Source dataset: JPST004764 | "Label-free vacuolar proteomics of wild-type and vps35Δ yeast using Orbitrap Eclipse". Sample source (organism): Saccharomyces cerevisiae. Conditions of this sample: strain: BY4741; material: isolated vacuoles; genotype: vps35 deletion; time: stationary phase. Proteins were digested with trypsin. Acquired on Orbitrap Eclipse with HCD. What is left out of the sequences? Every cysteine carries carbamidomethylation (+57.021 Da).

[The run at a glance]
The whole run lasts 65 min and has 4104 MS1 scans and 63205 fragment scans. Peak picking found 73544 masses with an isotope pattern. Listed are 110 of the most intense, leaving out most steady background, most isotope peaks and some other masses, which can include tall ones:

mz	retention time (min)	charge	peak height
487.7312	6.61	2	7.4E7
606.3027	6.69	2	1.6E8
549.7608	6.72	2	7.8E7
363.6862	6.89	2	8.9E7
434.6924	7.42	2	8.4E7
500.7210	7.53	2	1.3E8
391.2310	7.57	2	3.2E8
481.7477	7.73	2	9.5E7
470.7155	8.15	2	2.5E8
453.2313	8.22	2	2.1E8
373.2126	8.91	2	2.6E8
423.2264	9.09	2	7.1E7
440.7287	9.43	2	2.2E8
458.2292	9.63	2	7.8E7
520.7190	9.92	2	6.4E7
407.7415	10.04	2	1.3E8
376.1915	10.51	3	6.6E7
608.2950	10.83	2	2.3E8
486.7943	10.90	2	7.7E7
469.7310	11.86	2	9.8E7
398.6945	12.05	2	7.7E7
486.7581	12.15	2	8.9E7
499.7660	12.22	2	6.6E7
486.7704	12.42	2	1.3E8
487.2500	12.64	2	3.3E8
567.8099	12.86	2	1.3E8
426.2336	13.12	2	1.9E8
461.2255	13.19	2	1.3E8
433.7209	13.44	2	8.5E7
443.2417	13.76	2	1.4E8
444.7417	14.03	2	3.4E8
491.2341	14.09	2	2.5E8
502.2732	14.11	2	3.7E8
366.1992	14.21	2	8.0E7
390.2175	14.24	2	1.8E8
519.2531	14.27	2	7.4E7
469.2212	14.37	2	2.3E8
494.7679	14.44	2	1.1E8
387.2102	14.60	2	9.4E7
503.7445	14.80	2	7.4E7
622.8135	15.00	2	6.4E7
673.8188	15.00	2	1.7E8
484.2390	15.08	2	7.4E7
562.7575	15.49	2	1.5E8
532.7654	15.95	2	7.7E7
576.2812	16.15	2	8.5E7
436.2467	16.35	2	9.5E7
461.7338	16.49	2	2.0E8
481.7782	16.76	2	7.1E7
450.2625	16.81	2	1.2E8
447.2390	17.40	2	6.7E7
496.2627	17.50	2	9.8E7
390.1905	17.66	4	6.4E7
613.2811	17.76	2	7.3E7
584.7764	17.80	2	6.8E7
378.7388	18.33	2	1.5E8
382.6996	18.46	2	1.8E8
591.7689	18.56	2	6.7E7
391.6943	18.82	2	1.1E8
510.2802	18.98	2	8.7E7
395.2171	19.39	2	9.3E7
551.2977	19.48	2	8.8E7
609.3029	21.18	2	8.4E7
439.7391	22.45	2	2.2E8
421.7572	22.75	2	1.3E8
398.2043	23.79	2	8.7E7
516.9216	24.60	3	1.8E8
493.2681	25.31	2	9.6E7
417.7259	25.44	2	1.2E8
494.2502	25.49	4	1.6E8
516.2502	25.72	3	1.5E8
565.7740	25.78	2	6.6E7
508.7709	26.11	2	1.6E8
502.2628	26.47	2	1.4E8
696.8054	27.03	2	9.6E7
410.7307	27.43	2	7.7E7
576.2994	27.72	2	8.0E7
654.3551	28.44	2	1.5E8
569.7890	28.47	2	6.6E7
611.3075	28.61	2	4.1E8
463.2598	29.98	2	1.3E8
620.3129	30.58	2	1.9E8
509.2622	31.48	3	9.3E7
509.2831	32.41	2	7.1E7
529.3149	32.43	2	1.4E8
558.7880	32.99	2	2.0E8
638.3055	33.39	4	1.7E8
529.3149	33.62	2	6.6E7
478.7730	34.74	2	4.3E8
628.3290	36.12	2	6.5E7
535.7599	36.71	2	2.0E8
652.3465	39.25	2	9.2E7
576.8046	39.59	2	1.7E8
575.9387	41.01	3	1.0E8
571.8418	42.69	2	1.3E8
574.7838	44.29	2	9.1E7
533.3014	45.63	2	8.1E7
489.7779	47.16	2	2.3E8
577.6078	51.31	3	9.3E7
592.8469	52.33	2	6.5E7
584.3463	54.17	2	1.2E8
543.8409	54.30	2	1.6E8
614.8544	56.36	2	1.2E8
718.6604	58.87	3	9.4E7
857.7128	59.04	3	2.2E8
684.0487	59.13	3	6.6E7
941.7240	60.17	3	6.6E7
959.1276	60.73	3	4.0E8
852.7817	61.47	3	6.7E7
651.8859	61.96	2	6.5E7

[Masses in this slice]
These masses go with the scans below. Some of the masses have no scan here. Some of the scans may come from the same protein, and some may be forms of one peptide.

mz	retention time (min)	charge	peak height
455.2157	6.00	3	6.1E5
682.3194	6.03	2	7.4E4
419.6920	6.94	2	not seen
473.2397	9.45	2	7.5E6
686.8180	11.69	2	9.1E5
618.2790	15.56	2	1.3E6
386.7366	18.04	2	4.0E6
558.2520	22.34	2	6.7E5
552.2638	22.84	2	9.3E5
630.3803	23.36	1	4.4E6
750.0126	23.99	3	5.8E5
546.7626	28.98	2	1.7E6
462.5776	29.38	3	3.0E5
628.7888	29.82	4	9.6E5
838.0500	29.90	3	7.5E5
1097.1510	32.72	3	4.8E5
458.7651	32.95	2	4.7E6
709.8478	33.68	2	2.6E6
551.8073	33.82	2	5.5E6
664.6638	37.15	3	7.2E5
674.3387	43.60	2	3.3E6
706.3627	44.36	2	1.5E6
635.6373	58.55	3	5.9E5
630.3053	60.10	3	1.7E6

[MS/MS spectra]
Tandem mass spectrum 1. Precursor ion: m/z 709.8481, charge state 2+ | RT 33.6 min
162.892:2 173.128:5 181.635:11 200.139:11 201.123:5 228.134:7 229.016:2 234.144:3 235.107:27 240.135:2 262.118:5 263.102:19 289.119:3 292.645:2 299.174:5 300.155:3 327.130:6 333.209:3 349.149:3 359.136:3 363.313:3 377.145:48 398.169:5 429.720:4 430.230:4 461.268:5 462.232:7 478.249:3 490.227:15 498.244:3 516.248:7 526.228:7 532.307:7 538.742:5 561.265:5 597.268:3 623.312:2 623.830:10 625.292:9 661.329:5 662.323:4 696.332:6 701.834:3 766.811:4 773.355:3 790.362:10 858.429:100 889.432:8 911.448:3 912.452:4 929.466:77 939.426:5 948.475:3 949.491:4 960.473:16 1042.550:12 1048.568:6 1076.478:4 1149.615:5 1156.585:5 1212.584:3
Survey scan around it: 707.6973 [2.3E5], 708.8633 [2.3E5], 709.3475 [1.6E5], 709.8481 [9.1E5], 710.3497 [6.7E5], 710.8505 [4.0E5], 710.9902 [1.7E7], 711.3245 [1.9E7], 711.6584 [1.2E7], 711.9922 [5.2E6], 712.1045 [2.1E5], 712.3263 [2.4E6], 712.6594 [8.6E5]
Assigned peaks:
234.144: y2 +SK
333.209: y3 +V
461.268: y4 +Q
532.307: y5 +A
858.429: y8 +PND
429.720: y8++
929.466: y9 +A
1042.550: y10 +I
1156.585: y11 +N
263.102: b2 +DF
377.145: b3 +N
490.227: b4 +I
561.265: b5 +A
911.448: y9-H2O
359.136: b3-H2O
235.107: a2
349.149: a3
462.232: a4
200.139: int(NI-CO)
228.134: int(NI)
262.118: int(FN)
327.130: int(PND)
526.228: int(PNDAQ)
625.292: int(PNDAQV)
912.452: y9-H2O 13C
Rank 1: DFNIAPNDAQVSK
Confidence: very strong, 99%
Next best: n/a
From: Major facilitator superfamily domain-containing protein YCR023C (YCR023C, P25351)

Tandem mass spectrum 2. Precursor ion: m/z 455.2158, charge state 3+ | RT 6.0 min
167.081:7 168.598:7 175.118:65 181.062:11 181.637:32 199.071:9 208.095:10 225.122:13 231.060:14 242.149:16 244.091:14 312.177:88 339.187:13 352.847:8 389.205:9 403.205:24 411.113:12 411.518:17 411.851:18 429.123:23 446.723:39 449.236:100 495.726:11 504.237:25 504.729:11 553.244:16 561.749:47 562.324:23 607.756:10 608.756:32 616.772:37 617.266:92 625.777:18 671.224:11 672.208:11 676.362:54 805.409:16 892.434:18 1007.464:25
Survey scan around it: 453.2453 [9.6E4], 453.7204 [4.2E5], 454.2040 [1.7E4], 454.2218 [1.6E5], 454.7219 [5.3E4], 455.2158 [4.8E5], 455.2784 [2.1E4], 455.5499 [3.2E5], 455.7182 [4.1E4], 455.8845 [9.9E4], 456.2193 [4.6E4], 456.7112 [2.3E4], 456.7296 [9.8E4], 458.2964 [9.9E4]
Assigned peaks:
175.118: y1 +R
312.177: y2 +H
449.236: y3 +H
225.122: y3++
562.324: y4 +I
676.362: y5 +N
805.409: y6 +E
403.205: y6++
892.434: y7 +S
446.723: y7++
1007.464: y8 +D
504.237: y8++
561.749: y9++ +D
625.777: y10++ +Q
242.149: b2 +IQ
495.726: y8-NH3++
616.772: y10-H2O++
617.266: y10-NH3++
231.060: int(DD)
244.091: int(QD)
Rank 1: IQDDSENIHHR
Confidence: very strong, 99%
Next best: n/a
From: Major facilitator superfamily domain-containing protein YCR023C (YCR023C, P25351)

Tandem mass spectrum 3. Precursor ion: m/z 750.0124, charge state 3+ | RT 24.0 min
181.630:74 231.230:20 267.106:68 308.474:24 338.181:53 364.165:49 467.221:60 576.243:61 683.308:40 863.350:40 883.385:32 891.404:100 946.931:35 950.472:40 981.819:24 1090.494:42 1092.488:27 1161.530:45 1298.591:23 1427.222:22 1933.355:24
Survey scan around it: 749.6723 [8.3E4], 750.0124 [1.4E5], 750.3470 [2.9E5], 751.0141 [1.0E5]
Assigned peaks:
364.165: y3 +GCK
576.243: y5 +PD
863.350: y8 +DTA
1090.494: y10 +NI
1161.530: y11 +A
1298.591: y12 +H
891.404: y17++
683.308: y19+++ +HE
338.181: b3 +SLH
467.221: b4 +E
950.472: b9
946.931: y18-H2O++
267.106: int(HE)
Rank 1: SLHEPTDAVHANIDTAPDGCK
Confidence: strong, 90%
Next best: n/a
From: Major facilitator superfamily domain-containing protein YCR023C (YCR023C, P25351)

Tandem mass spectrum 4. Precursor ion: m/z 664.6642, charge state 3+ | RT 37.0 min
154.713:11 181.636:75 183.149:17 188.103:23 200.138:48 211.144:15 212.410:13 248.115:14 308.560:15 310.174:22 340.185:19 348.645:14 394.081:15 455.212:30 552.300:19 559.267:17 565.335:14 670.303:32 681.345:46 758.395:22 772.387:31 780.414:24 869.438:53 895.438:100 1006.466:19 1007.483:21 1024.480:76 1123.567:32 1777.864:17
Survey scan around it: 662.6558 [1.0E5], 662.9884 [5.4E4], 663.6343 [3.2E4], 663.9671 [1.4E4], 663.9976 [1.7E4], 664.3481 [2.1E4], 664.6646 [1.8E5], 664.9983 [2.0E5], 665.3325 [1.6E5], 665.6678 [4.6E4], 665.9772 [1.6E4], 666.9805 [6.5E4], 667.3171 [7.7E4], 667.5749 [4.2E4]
Assigned peaks:
310.174: y2 +YK
552.300: y4 +EI
681.345: y5 +E
780.414: y6 +V
895.438: y7 +D
1024.480: y8 +E
1123.567: y9 +V
200.138: b2 +AK
869.438: b8
1006.466: y8-H2O
183.149: int(PL-CO)
211.144: int(PL)
340.185: int(PLE)
455.212: int(PLED)
670.303: int(PLEDSQ)
Rank 1: AKPLEDSQVEDVEEIYK
Confidence: very strong, 99%
Next best: n/a
From: Sterol 3-beta-glucosyltransferase (ATG26, Q06321)

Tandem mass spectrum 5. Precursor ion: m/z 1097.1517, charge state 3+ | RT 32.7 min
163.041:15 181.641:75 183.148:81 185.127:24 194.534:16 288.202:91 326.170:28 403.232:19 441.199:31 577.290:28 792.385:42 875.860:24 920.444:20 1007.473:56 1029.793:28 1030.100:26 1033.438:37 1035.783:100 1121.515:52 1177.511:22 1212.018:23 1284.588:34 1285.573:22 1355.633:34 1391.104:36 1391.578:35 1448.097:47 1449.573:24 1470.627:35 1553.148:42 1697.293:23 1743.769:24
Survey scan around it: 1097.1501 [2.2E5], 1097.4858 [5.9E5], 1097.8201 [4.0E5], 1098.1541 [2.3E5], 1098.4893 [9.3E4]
Assigned peaks:
288.202: y2 +LR
403.232: y3 +D
577.290: y5 +SS
792.385: y7 +SQ
920.444: y8 +Q
1007.473: y9 +S
1121.515: y10 +N
1284.588: y11 +Y
1355.633: y12 +A
1470.627: y13 +D
1743.769: y16 +GSE
1033.438: y19++ +HGQ
1448.097: y26++
1553.148: y28++ +PI
1035.783: y28+++
185.127: b2 +IA
1391.578: b26-H2O++
326.170: int(PID)
441.199: int(PIDD)
Rank 1: IAPIDDNENELHGQGSEDAYNSQSQSSDLR
Confidence: strong, 90%
Next best: n/a
From: Major facilitator superfamily domain-containing protein YCR023C (YCR023C, P25351)

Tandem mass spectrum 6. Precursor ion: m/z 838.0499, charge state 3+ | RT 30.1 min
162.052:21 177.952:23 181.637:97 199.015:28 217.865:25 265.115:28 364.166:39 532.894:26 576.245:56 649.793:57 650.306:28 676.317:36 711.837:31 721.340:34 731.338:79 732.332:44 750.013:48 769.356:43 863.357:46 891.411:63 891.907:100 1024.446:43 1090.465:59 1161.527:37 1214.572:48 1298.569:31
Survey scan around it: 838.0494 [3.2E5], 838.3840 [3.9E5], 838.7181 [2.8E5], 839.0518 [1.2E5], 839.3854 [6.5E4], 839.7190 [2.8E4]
Relative to scan 3, the neutral mass is about 264.11 Da heavier. The peaks in common include scan 3's y3, y5, y8, y11, y12 and y17++. Moved by the same mass: that scan's b4 to 731.338 (b6 here), b9 to 1214.572 (b11 here).
Assigned peaks:
364.166: y3 +GCK
576.245: y5 +PD
863.357: y8 +DTA
1161.527: y11 +ANI
1298.569: y12 +H
649.793: y12++
891.411: y17++
750.013: y21+++
265.115: b2 +TY
731.338: b6
1214.572: b11
676.317: b12++ +H
711.837: b13++ +A
891.907: y17++ 13C
Rank 1: TYSLHEPTDAVHANIDTAPDGCK
Confidence: strong, 90%
Next best: n/a
From: Major facilitator superfamily domain-containing protein YCR023C (YCR023C, P25351)

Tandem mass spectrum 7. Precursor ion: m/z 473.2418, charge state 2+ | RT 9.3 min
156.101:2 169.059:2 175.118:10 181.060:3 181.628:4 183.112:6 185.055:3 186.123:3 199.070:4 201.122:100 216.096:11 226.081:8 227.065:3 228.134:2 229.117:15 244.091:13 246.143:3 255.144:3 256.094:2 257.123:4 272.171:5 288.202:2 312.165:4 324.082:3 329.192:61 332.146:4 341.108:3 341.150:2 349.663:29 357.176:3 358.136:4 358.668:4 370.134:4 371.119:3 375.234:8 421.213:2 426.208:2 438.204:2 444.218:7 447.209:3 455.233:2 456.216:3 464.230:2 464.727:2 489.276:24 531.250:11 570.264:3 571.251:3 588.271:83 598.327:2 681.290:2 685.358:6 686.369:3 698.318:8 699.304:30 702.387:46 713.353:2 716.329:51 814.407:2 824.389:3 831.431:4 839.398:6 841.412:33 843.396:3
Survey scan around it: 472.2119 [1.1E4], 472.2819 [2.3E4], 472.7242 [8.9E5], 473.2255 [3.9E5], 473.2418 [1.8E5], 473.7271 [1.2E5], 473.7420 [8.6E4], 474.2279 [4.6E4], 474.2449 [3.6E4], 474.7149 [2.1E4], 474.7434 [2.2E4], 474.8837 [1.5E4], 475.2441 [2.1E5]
Assigned peaks:
175.118: y1 +R
288.202: y2 +I
375.234: y3 +S
489.276: y4 +N
702.387: y6 +NV
831.431: y7 +E
244.091: b2 +NE
358.136: b3 +N
571.251: b5 +VN
685.358: y6-NH3
814.407: y7-NH3
226.081: b2-H2O
227.065: b2-NH3
341.108: b3-NH3
216.096: a2
464.230: precursor-H2O++
464.727: precursor-NH3++
Rank 1: NENVNSIR
Confidence: very strong, 99%
Next best: n/a
From: Major facilitator superfamily domain-containing protein YCR023C (YCR023C, P25351)
Another precursor seems to contribute: DLQGSDGPR, 2+, precursor 472.72. Ions: b2 229.117, y2 272.171, y3 329.192, b3 357.176, y4 444.218, y5 531.250, y6 588.271, y7 716.329

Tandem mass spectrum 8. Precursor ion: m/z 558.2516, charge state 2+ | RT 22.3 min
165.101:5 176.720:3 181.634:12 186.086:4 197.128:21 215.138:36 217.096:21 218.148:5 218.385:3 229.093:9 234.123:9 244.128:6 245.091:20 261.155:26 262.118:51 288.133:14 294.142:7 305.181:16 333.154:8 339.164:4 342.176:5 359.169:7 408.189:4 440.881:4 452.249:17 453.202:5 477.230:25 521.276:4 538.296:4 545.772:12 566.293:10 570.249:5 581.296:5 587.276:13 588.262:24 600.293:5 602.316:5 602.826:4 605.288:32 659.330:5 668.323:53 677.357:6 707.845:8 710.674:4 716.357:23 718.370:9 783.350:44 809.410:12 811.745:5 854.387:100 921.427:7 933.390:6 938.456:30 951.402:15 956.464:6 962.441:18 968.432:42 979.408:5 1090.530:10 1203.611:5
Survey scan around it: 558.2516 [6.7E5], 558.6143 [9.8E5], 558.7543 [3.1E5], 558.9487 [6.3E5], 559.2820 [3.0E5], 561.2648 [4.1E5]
Assigned peaks:
218.148: y2 +AK
305.181: y3 +S
452.249: y4 +F
581.296: y5 +E
668.323: y6 +S
783.350: y7 +D
854.387: y8 +A
968.432: y9 +N
262.118: b2 +FN
333.154: b3 +A
245.091: b2-NH3
234.123: a2
186.086: int(NA)
Rank 1: FNADSEFSAK
Confidence: very strong, 99%
Next best: n/a
From: Sterol 3-beta-glucosyltransferase (ATG26, Q06321)
Another precursor seems to contribute: EINNLKDEIQSENK, 3+, precursor 558.61. Ions: y2 261.155, y4 477.230, y5 605.288, y6 718.370, b8 956.464, y8 962.441, y9 1090.530, y10 1203.611

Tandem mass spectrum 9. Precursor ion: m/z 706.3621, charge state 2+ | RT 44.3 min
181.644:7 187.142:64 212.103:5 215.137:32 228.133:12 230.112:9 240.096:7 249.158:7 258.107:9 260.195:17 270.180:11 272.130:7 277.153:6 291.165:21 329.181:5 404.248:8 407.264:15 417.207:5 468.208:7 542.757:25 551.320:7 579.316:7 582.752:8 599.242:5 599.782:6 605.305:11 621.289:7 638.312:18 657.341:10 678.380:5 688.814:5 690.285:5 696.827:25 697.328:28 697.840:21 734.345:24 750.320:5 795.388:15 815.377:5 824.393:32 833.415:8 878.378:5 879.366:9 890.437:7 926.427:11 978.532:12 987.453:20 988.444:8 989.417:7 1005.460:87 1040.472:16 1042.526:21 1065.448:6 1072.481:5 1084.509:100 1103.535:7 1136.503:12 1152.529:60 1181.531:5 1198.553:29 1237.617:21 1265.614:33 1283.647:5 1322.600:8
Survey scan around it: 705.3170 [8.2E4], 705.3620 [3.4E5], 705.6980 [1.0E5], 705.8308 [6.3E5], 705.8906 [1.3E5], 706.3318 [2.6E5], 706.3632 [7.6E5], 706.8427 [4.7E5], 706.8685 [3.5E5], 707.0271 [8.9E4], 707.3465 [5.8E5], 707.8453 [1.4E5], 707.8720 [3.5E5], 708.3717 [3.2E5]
Assigned peaks:
260.195: y2 +IK
407.264: y3 +F
579.316: y5 +GD
678.380: y6 +V
272.130: b2 +RD
605.305: b5 +YGL
734.345: b6 +E
833.415: b7 +V
417.207: b7++
890.437: b8 +G
1005.460: b9 +D
1152.529: b10 +F
1265.614: b11 +I
1237.617: y11-H2O
987.453: b9-H2O
988.444: b9-NH3
697.840: precursor-NH3++
Rank 1: RDYGLEVGDFIK
Confidence: very strong, 99%
Next best: n/a
From: Major facilitator superfamily domain-containing protein YCR023C (YCR023C, P25351)
Another precursor seems to contribute: QELNMDEFIGSK, 2+, precursor 705.83. Ions: b2 258.107, y3 291.165, y4 404.248, y5 551.320, y7 795.388, y8 926.427, y9 1040.472

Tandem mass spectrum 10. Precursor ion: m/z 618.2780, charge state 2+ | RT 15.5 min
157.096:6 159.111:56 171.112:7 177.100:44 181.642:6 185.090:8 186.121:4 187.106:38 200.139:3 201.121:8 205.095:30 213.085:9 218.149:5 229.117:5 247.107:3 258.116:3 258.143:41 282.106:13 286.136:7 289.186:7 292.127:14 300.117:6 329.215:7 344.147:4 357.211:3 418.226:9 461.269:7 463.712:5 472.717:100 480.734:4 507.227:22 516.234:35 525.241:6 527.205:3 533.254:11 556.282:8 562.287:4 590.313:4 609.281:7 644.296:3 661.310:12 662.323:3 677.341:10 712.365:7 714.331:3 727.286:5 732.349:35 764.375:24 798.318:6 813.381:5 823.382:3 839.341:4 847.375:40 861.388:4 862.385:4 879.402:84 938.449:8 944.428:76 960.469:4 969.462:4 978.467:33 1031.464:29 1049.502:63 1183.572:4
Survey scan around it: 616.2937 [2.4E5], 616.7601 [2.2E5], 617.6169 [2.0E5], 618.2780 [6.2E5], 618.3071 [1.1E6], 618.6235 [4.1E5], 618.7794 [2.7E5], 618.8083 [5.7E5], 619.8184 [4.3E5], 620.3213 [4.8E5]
Assigned peaks:
218.149: y2 +AK
289.186: y3 +A
418.226: y4 +E
533.254: y5 +D
661.310: y6 +Q
732.349: y7 +A
847.375: y8 +D
944.428: y9 +P
472.717: y9++
1031.464: y10 +S
516.234: y10++
205.095: b2 +GF
292.127: b3 +S
200.139: y2-H2O
201.121: y2-NH3
714.331: y7-H2O
463.712: y9-H2O++
507.227: y10-H2O++
177.100: a2
157.096: int(SP-CO)
185.090: int(SP)
213.085: int(PD)
282.106: int(SPD-H2O)
300.117: int(SPD)
527.205: int(PDAQD)
Rank 1: GFSPDAQDEAAK
Confidence: very strong, 99%
Next best: n/a
From: Succinate--CoA ligase [ADP-forming] subunit beta, mitochondrial (LSC2, P53312)

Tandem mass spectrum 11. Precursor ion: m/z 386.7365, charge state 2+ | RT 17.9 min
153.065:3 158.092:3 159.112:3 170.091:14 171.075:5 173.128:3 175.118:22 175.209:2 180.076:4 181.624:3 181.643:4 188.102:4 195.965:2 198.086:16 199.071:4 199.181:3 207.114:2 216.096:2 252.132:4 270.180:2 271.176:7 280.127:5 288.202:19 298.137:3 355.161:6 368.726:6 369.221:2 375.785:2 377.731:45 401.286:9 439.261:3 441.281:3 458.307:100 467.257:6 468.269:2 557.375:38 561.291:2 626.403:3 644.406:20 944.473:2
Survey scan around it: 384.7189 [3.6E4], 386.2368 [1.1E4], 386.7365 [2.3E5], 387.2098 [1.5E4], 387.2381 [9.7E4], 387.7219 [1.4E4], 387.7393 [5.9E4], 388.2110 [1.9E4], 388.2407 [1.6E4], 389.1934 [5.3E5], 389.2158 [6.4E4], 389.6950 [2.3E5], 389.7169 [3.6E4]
Assigned peaks:
175.118: y1 +R
288.202: y2 +I
401.286: y3 +L
458.307: y4 +G
557.375: y5 +V
644.406: y6 +S
216.096: b2 +QS
158.092: y1-NH3
271.176: y2-NH3
441.281: y4-NH3
198.086: b2-H2O
199.071: b2-NH3
298.137: b3-NH3
355.161: b4-NH3
467.257: b5-H2O
188.102: a2
377.731: precursor-H2O++
270.180: int(VGL)
Rank 1: QSVGLIR
Confidence: very strong, 99%
Next best: n/a
From: Major facilitator superfamily domain-containing protein YCR023C (YCR023C, P25351)

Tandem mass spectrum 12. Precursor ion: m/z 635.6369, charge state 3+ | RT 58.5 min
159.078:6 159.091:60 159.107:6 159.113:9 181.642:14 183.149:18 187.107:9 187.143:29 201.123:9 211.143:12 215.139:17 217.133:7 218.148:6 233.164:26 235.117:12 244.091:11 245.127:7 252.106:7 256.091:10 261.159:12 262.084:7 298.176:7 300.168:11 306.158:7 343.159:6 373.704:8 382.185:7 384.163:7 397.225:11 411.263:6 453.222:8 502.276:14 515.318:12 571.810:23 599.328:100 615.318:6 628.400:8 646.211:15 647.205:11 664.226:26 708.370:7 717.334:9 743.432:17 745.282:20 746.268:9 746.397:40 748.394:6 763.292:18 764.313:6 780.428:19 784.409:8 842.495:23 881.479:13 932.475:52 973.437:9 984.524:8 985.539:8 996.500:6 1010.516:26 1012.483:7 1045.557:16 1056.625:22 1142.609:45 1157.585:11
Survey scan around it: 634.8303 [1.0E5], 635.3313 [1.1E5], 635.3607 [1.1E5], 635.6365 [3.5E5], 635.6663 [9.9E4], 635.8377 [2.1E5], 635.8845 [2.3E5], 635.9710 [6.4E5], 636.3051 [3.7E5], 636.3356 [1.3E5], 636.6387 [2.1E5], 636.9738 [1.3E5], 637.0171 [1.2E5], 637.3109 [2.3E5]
Assigned peaks:
218.148: y2 +AK
502.276: y4 +HF
599.328: y5 +P
300.168: y5++
746.397: y6 +F
373.704: y6++
932.475: y7 +W
1045.557: y8 +L
1142.609: y9 +P
571.810: y9++
664.226: b6
763.292: b7 +V
201.123: y2-NH3
256.091: b3-H2O
646.211: b6-H2O
745.282: b7-H2O
746.268: b7-NH3
159.078: int(GT)
183.149: int(PL-CO)
211.143: int(PL)
217.133: int(FP-CO)
235.117: int(PH)
244.091: int(NE)
245.127: int(FP)
262.084: int(M[+15.9949]N)
343.159: int(NEV)
382.185: int(FPH)
397.225: int(PLW)
453.222: int(PHFA)
159.091: immonium W
Rank 1: DGTM[+15.9949]NEVPLWFPHFAK
Confidence: very strong, 99%
Next best: n/a
From: Major facilitator superfamily domain-containing protein YCR023C (YCR023C, P25351)

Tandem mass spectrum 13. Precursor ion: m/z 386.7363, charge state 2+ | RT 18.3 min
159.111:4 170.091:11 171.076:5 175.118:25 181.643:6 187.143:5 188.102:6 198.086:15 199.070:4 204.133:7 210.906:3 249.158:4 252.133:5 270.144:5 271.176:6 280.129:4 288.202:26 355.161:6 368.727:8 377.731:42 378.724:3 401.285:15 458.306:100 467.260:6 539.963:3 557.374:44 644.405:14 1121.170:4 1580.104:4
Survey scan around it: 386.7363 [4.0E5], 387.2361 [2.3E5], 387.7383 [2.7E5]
Same precursor as scan 11 and at about the same time. Recurring here: that scan's y1, y2, y3, y4, y5 and y6.
Assigned peaks:
175.118: y1 +R
288.202: y2 +I
401.285: y3 +L
458.306: y4 +G
557.374: y5 +V
644.405: y6 +S
271.176: y2-NH3
198.086: b2-H2O
199.070: b2-NH3
355.161: b4-NH3
467.260: b5-H2O
188.102: a2
377.731: precursor-H2O++
Rank 1: QSVGLIR
Confidence: very strong, 99%
Next best: n/a
From: Major facilitator superfamily domain-containing protein YCR023C (YCR023C, P25351)

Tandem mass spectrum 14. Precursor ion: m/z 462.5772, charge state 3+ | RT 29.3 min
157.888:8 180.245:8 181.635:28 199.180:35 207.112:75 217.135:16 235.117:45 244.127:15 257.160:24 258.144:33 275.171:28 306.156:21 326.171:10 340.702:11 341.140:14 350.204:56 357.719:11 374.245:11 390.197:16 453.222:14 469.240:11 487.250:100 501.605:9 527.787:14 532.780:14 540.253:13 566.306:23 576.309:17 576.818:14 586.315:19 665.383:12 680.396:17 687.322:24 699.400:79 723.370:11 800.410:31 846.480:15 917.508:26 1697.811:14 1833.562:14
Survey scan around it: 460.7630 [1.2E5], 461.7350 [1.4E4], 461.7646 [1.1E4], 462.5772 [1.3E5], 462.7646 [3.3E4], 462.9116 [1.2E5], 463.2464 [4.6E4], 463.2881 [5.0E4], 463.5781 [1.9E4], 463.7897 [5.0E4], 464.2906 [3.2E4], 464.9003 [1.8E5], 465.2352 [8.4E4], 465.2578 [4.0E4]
Assigned peaks:
275.171: y2 +QK
390.197: y3 +D
487.250: y4 +P
244.127: y4++
586.315: y5 +V
699.400: y6 +I
350.204: y6++
846.480: y7 +F
917.508: y8 +A
527.787: y9++ +H
576.309: y10++ +P
235.117: b4++
540.253: b5 +A
687.322: b6 +F
800.410: b7 +I
257.160: y2-H2O
258.144: y2-NH3
469.240: y4-H2O
207.112: a2
306.156: int(PHA)
453.222: int(PHAF)
566.306: int(PHAFI)
Rank 1: AYPHAFIVPDQK
Confidence: very strong, 99%
Next best: n/a
From: Sterol 3-beta-glucosyltransferase (ATG26, Q06321)

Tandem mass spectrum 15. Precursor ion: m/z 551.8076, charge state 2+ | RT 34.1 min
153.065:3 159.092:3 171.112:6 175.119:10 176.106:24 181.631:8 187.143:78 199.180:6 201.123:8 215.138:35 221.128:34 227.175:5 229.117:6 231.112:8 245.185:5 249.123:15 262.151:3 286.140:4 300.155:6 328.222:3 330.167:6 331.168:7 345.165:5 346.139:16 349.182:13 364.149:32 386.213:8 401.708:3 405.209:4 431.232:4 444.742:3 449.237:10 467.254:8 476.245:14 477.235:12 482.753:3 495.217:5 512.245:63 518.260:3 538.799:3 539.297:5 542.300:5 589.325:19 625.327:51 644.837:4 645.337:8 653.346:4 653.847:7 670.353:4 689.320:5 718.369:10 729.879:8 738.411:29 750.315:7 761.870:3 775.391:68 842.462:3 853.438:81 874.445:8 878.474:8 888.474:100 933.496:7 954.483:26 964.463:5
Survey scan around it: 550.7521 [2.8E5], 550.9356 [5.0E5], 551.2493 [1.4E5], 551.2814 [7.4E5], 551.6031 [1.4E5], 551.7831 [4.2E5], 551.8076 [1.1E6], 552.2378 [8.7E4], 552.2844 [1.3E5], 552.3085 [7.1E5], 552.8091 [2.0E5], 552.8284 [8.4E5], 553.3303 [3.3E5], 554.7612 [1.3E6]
Assigned peaks:
175.119: y1 +R
405.209: y3 +TE
476.245: y4 +A
589.325: y5 +I
718.369: y6 +E
775.391: y7 +G
888.474: y8 +I
444.742: y8++
215.138: b2 +TI
328.222: b3 +I
187.143: a2
300.155: int(IGE)
Rank 1: TIIGEIATER
Confidence: very strong, 99%
Next best: n/a
From: Major facilitator superfamily domain-containing protein YCR023C (YCR023C, P25351)
Another precursor seems to contribute: FTDLIYSSR, 2+, precursor 551.28. Ions: b2 249.123, y2 262.151, y3 349.182, b3 364.149, b4 477.235, y4 512.245, y5 625.327, y6 738.411, y7 853.438, y8 954.483

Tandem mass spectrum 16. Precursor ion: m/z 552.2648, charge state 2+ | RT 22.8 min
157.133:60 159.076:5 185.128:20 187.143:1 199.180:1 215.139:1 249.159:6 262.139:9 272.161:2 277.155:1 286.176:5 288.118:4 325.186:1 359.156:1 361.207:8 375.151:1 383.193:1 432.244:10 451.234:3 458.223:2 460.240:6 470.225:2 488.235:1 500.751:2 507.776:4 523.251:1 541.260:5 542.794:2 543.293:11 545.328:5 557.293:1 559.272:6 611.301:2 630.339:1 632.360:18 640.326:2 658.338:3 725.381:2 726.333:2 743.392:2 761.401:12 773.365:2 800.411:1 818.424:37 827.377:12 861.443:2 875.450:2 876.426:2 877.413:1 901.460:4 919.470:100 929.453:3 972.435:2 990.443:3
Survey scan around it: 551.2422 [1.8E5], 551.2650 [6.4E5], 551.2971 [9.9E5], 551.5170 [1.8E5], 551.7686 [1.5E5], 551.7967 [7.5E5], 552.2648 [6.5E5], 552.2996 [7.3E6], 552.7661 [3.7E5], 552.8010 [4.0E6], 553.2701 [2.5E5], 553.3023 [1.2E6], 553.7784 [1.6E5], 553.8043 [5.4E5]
Assigned peaks:
611.301: y5
726.333: y6 +D
827.377: y7 +T
990.443: y8 +Y
277.155: b2 +LY
972.435: y8-H2O
249.159: a2
Rank 1: LYTDESTFK
Confidence: strong, 90%
Next best: n/a
From: Sterol 3-beta-glucosyltransferase (ATG26, Q06321)

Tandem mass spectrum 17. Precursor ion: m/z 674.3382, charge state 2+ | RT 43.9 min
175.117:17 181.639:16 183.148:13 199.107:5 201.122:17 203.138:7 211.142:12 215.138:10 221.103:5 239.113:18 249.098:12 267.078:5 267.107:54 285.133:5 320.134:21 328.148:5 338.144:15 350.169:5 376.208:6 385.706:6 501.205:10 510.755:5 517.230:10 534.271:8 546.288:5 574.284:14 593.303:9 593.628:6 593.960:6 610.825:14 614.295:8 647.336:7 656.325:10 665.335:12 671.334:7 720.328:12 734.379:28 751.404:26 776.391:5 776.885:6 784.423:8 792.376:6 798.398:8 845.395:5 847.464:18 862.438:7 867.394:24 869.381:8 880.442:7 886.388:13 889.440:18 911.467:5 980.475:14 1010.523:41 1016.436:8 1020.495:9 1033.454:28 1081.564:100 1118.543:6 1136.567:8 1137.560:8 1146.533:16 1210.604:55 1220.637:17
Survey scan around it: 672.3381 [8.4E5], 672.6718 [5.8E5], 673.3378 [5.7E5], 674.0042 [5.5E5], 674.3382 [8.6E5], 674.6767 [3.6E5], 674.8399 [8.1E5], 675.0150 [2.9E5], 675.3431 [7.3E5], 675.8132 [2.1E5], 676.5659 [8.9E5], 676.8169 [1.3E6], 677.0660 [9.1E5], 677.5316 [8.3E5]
Assigned peaks:
175.117: y1 +R
534.271: y4 +LMD
734.379: y6 +SI
847.464: y7 +L
1010.523: y8 +Y
1081.564: y9 +A
1210.604: y10 +E
267.107: b2 +HE
338.144: b3 +A
501.205: b4 +Y
249.098: b2-H2O
320.134: b3-H2O
239.113: a2
665.335: precursor-H2O++
201.122: int(LS)
Rank 1: HEAYLSILMDR
Confidence: very strong, 99%
Next best: n/a
From: Succinate--CoA ligase [ADP-forming] subunit beta, mitochondrial (LSC2, P53312)

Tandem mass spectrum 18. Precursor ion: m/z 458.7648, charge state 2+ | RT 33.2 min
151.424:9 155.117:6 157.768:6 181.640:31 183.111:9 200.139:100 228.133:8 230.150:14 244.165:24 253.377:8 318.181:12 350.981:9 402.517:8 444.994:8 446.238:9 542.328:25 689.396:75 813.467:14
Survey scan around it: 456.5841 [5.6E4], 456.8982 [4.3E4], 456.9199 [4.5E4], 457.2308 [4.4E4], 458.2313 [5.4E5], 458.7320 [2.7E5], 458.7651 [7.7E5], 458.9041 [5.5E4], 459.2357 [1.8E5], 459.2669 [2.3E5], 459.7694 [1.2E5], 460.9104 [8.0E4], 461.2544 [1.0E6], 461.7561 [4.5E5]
Assigned peaks:
244.165: y2 +PK
542.328: y5 +GIQ
689.396: y6 +F
228.133: b2 +NI
200.139: a2
318.181: int(IFG)
446.238: int(FGIQ)
Rank 1: NIFGIQPK
Confidence: moderate, 70%
Next best: n/a
From: Major facilitator superfamily domain-containing protein YCR023C (YCR023C, P25351), if the peptide is right

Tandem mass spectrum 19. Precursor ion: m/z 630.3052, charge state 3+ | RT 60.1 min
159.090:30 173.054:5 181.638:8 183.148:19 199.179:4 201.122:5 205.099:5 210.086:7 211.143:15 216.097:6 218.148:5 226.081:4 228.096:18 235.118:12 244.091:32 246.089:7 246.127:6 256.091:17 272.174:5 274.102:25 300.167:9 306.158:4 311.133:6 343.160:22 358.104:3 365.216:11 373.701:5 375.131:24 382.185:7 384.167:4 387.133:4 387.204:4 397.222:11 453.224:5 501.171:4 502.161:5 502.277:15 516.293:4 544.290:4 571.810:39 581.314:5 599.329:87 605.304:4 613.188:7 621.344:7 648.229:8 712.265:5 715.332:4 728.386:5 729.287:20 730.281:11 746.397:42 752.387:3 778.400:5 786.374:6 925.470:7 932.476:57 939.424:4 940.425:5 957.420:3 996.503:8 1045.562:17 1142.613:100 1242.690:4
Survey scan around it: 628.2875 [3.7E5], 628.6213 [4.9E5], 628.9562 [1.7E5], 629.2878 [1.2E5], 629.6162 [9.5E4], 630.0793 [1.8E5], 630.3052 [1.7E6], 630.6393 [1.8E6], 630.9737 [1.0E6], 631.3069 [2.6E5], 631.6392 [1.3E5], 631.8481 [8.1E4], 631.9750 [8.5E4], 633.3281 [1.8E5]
Compared with scan 12, the neutral mass is about 16.00 Da lighter. Shared peaks include that scan's y5, y5++, y6, y6++, y7, y8, y9 and y9++. Moved by the same mass: that scan's b6 to 648.229.
Assigned peaks:
218.148: y2 +AK
365.216: y3 +F
502.277: y4 +H
599.329: y5 +P
300.167: y5++
746.397: y6 +F
373.701: y6++
932.476: y7 +W
1045.562: y8 +L
1142.613: y9 +P
571.810: y9++
621.344: y10++ +V
173.054: b2 +DG
274.102: b3 +T
648.229: b6 +MNE
201.122: y2-NH3
256.091: b3-H2O
387.133: b4-H2O
501.171: b5-H2O
502.161: b5-NH3
729.287: b7-H2O
939.424: b9-H2O
183.148: int(PL-CO)
211.143: int(PL)
216.097: int(NE-CO)
226.081: int(NE-H2O)
235.118: int(PH)
244.091: int(NE)
246.089: int(MN)
343.160: int(NEV)
375.131: int(MNE)
382.185: int(FPH)
397.222: int(PLW)
453.224: int(PHFA)
544.290: int(PLWF)
778.400: int(PLWFPH)
159.090: immonium W
940.425: b9-H2O 13C
Rank 1: DGTMNEVPLWFPHFAK
Confidence: very strong, 99%
Next best: n/a
From: Major facilitator superfamily domain-containing protein YCR023C (YCR023C, P25351)

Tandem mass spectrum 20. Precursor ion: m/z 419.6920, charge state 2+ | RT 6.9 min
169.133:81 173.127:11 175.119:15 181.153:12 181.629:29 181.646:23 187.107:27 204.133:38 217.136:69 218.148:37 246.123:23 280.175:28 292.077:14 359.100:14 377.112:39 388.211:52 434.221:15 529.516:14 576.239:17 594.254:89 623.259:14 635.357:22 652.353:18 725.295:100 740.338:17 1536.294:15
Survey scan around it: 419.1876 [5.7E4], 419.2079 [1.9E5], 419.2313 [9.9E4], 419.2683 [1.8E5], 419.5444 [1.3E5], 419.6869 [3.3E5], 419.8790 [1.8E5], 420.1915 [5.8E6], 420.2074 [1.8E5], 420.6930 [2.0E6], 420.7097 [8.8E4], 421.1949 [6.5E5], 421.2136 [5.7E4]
Assigned peaks:
218.148: y2 +AK
434.221: y4 +TD
594.254: y5 +C
725.295: y6 +M
576.239: y5-H2O
217.136: a2
359.100: int(CTD-H2O)
377.112: int(CTD)
Rank 1: IMCTDAK
Confidence: very strong, 98%
Next best: n/a
From: Succinate--CoA ligase [ADP-forming] subunit beta, mitochondrial (LSC2, P53312)

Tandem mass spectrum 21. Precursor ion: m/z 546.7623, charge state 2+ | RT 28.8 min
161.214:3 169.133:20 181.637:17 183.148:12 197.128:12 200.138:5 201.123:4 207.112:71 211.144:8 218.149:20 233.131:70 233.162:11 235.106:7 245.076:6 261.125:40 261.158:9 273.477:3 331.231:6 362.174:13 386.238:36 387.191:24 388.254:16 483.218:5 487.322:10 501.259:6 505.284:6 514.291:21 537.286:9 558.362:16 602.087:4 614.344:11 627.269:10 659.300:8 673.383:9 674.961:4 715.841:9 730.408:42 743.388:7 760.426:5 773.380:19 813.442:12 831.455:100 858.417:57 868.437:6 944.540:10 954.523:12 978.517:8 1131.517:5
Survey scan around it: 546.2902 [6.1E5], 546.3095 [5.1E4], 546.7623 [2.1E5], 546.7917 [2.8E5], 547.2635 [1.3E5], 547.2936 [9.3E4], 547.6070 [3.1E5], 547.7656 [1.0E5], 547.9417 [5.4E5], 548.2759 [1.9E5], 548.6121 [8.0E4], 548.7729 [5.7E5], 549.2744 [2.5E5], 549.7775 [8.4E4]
Assigned peaks:
218.149: y2 +AK
386.238: y4 +PA
501.259: y5 +D
614.344: y6 +L
743.388: y7 +E
858.417: y8 +D
235.106: b2 +SF
200.138: y2-H2O
201.123: y2-NH3
207.112: a2
Rank 1: SFDELDPAAK
Confidence: very strong, 99%
Next best: n/a
From: Succinate--CoA ligase [ADP-forming] subunit beta, mitochondrial (LSC2, P53312)

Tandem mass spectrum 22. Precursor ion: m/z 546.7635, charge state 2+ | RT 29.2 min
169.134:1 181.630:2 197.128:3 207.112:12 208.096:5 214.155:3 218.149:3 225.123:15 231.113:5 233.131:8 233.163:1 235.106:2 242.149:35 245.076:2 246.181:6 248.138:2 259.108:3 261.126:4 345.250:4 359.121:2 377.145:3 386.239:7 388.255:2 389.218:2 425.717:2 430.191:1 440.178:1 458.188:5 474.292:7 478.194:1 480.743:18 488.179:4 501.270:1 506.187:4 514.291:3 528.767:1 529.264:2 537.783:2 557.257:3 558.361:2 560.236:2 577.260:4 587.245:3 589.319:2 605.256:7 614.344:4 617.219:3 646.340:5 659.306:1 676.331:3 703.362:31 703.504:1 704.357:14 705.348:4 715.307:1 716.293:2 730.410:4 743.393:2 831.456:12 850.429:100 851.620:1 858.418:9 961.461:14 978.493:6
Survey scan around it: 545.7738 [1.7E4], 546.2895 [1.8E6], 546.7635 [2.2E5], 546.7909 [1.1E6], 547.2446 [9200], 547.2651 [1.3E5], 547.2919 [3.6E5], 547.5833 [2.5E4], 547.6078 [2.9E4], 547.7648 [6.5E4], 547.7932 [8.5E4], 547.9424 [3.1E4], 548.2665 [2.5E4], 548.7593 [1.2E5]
Same precursor as scan 21 and at about the same time. Shared peaks include scan 21's b2, y2, y4, y5, y6, y7 and y8.
Assigned peaks:
218.149: y2 +AK
386.239: y4 +PA
501.270: y5 +D
614.344: y6 +L
743.393: y7 +E
858.418: y8 +D
235.106: b2 +SF
207.112: a2
Rank 1: SFDELDPAAK
Confidence: strong, 85%
Next best: n/a
From: Succinate--CoA ligase [ADP-forming] subunit beta, mitochondrial (LSC2, P53312)

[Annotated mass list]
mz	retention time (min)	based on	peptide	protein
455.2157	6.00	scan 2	IQDDSENIHHR	YCR023C
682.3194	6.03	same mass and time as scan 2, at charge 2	IQDDSENIHHR	YCR023C
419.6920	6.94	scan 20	IMCTDAK	LSC2
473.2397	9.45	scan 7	NENVNSIR	YCR023C
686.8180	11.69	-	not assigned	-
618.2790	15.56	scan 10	GFSPDAQDEAAK	LSC2
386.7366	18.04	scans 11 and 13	QSVGLIR	YCR023C
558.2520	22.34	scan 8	FNADSEFSAK	ATG26
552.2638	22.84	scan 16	LYTDESTFK	ATG26
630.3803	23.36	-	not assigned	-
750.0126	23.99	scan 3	SLHEPTDAVHANIDTAPDGCK	YCR023C
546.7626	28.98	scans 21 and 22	SFDELDPAAK	LSC2
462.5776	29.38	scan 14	AYPHAFIVPDQK	ATG26
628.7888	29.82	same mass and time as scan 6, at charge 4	TYSLHEPTDAVHANIDTAPDGCK	YCR023C
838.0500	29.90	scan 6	TYSLHEPTDAVHANIDTAPDGCK	YCR023C
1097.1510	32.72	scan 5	IAPIDDNENELHGQGSEDAYNSQSQSSDLR	YCR023C
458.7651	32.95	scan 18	NIFGIQPK (uncertain)	YCR023C, if the peptide is right
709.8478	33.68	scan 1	DFNIAPNDAQVSK	YCR023C
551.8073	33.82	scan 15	TIIGEIATER	YCR023C
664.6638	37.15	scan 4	AKPLEDSQVEDVEEIYK	ATG26
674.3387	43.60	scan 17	HEAYLSILMDR	LSC2
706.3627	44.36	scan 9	RDYGLEVGDFIK	YCR023C
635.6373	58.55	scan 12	DGTM[+15.9949]NEVPLWFPHFAK	YCR023C
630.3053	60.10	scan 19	DGTMNEVPLWFPHFAK	YCR023C

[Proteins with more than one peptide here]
- Scans 1, 2, 3, 5, 6, 7, 9, 11, 12, 13, 15 and 19: 10 peptides of Major facilitator superfamily domain-containing protein YCR023C (YCR023C, P25351). These scans cover residues 47-59, 134-143, 175-190, 231-242, 259-277, 312-341 and 565-594 of its 611 residues. Scan 18 may belong here too.
- Scans 4, 8, 14 and 16: 4 peptides of Sterol 3-beta-glucosyltransferase (ATG26, Q06321). These scans cover residues 307-325, 481-497 and 877-888 of its 1198 residues.
- Scans 10, 17, 20, 21 and 22: 4 peptides of Succinate--CoA ligase [ADP-forming] subunit beta, mitochondrial (LSC2, P53312). These scans cover residues 143-153, 205-216, 249-255 and 410-419 of its 427 residues.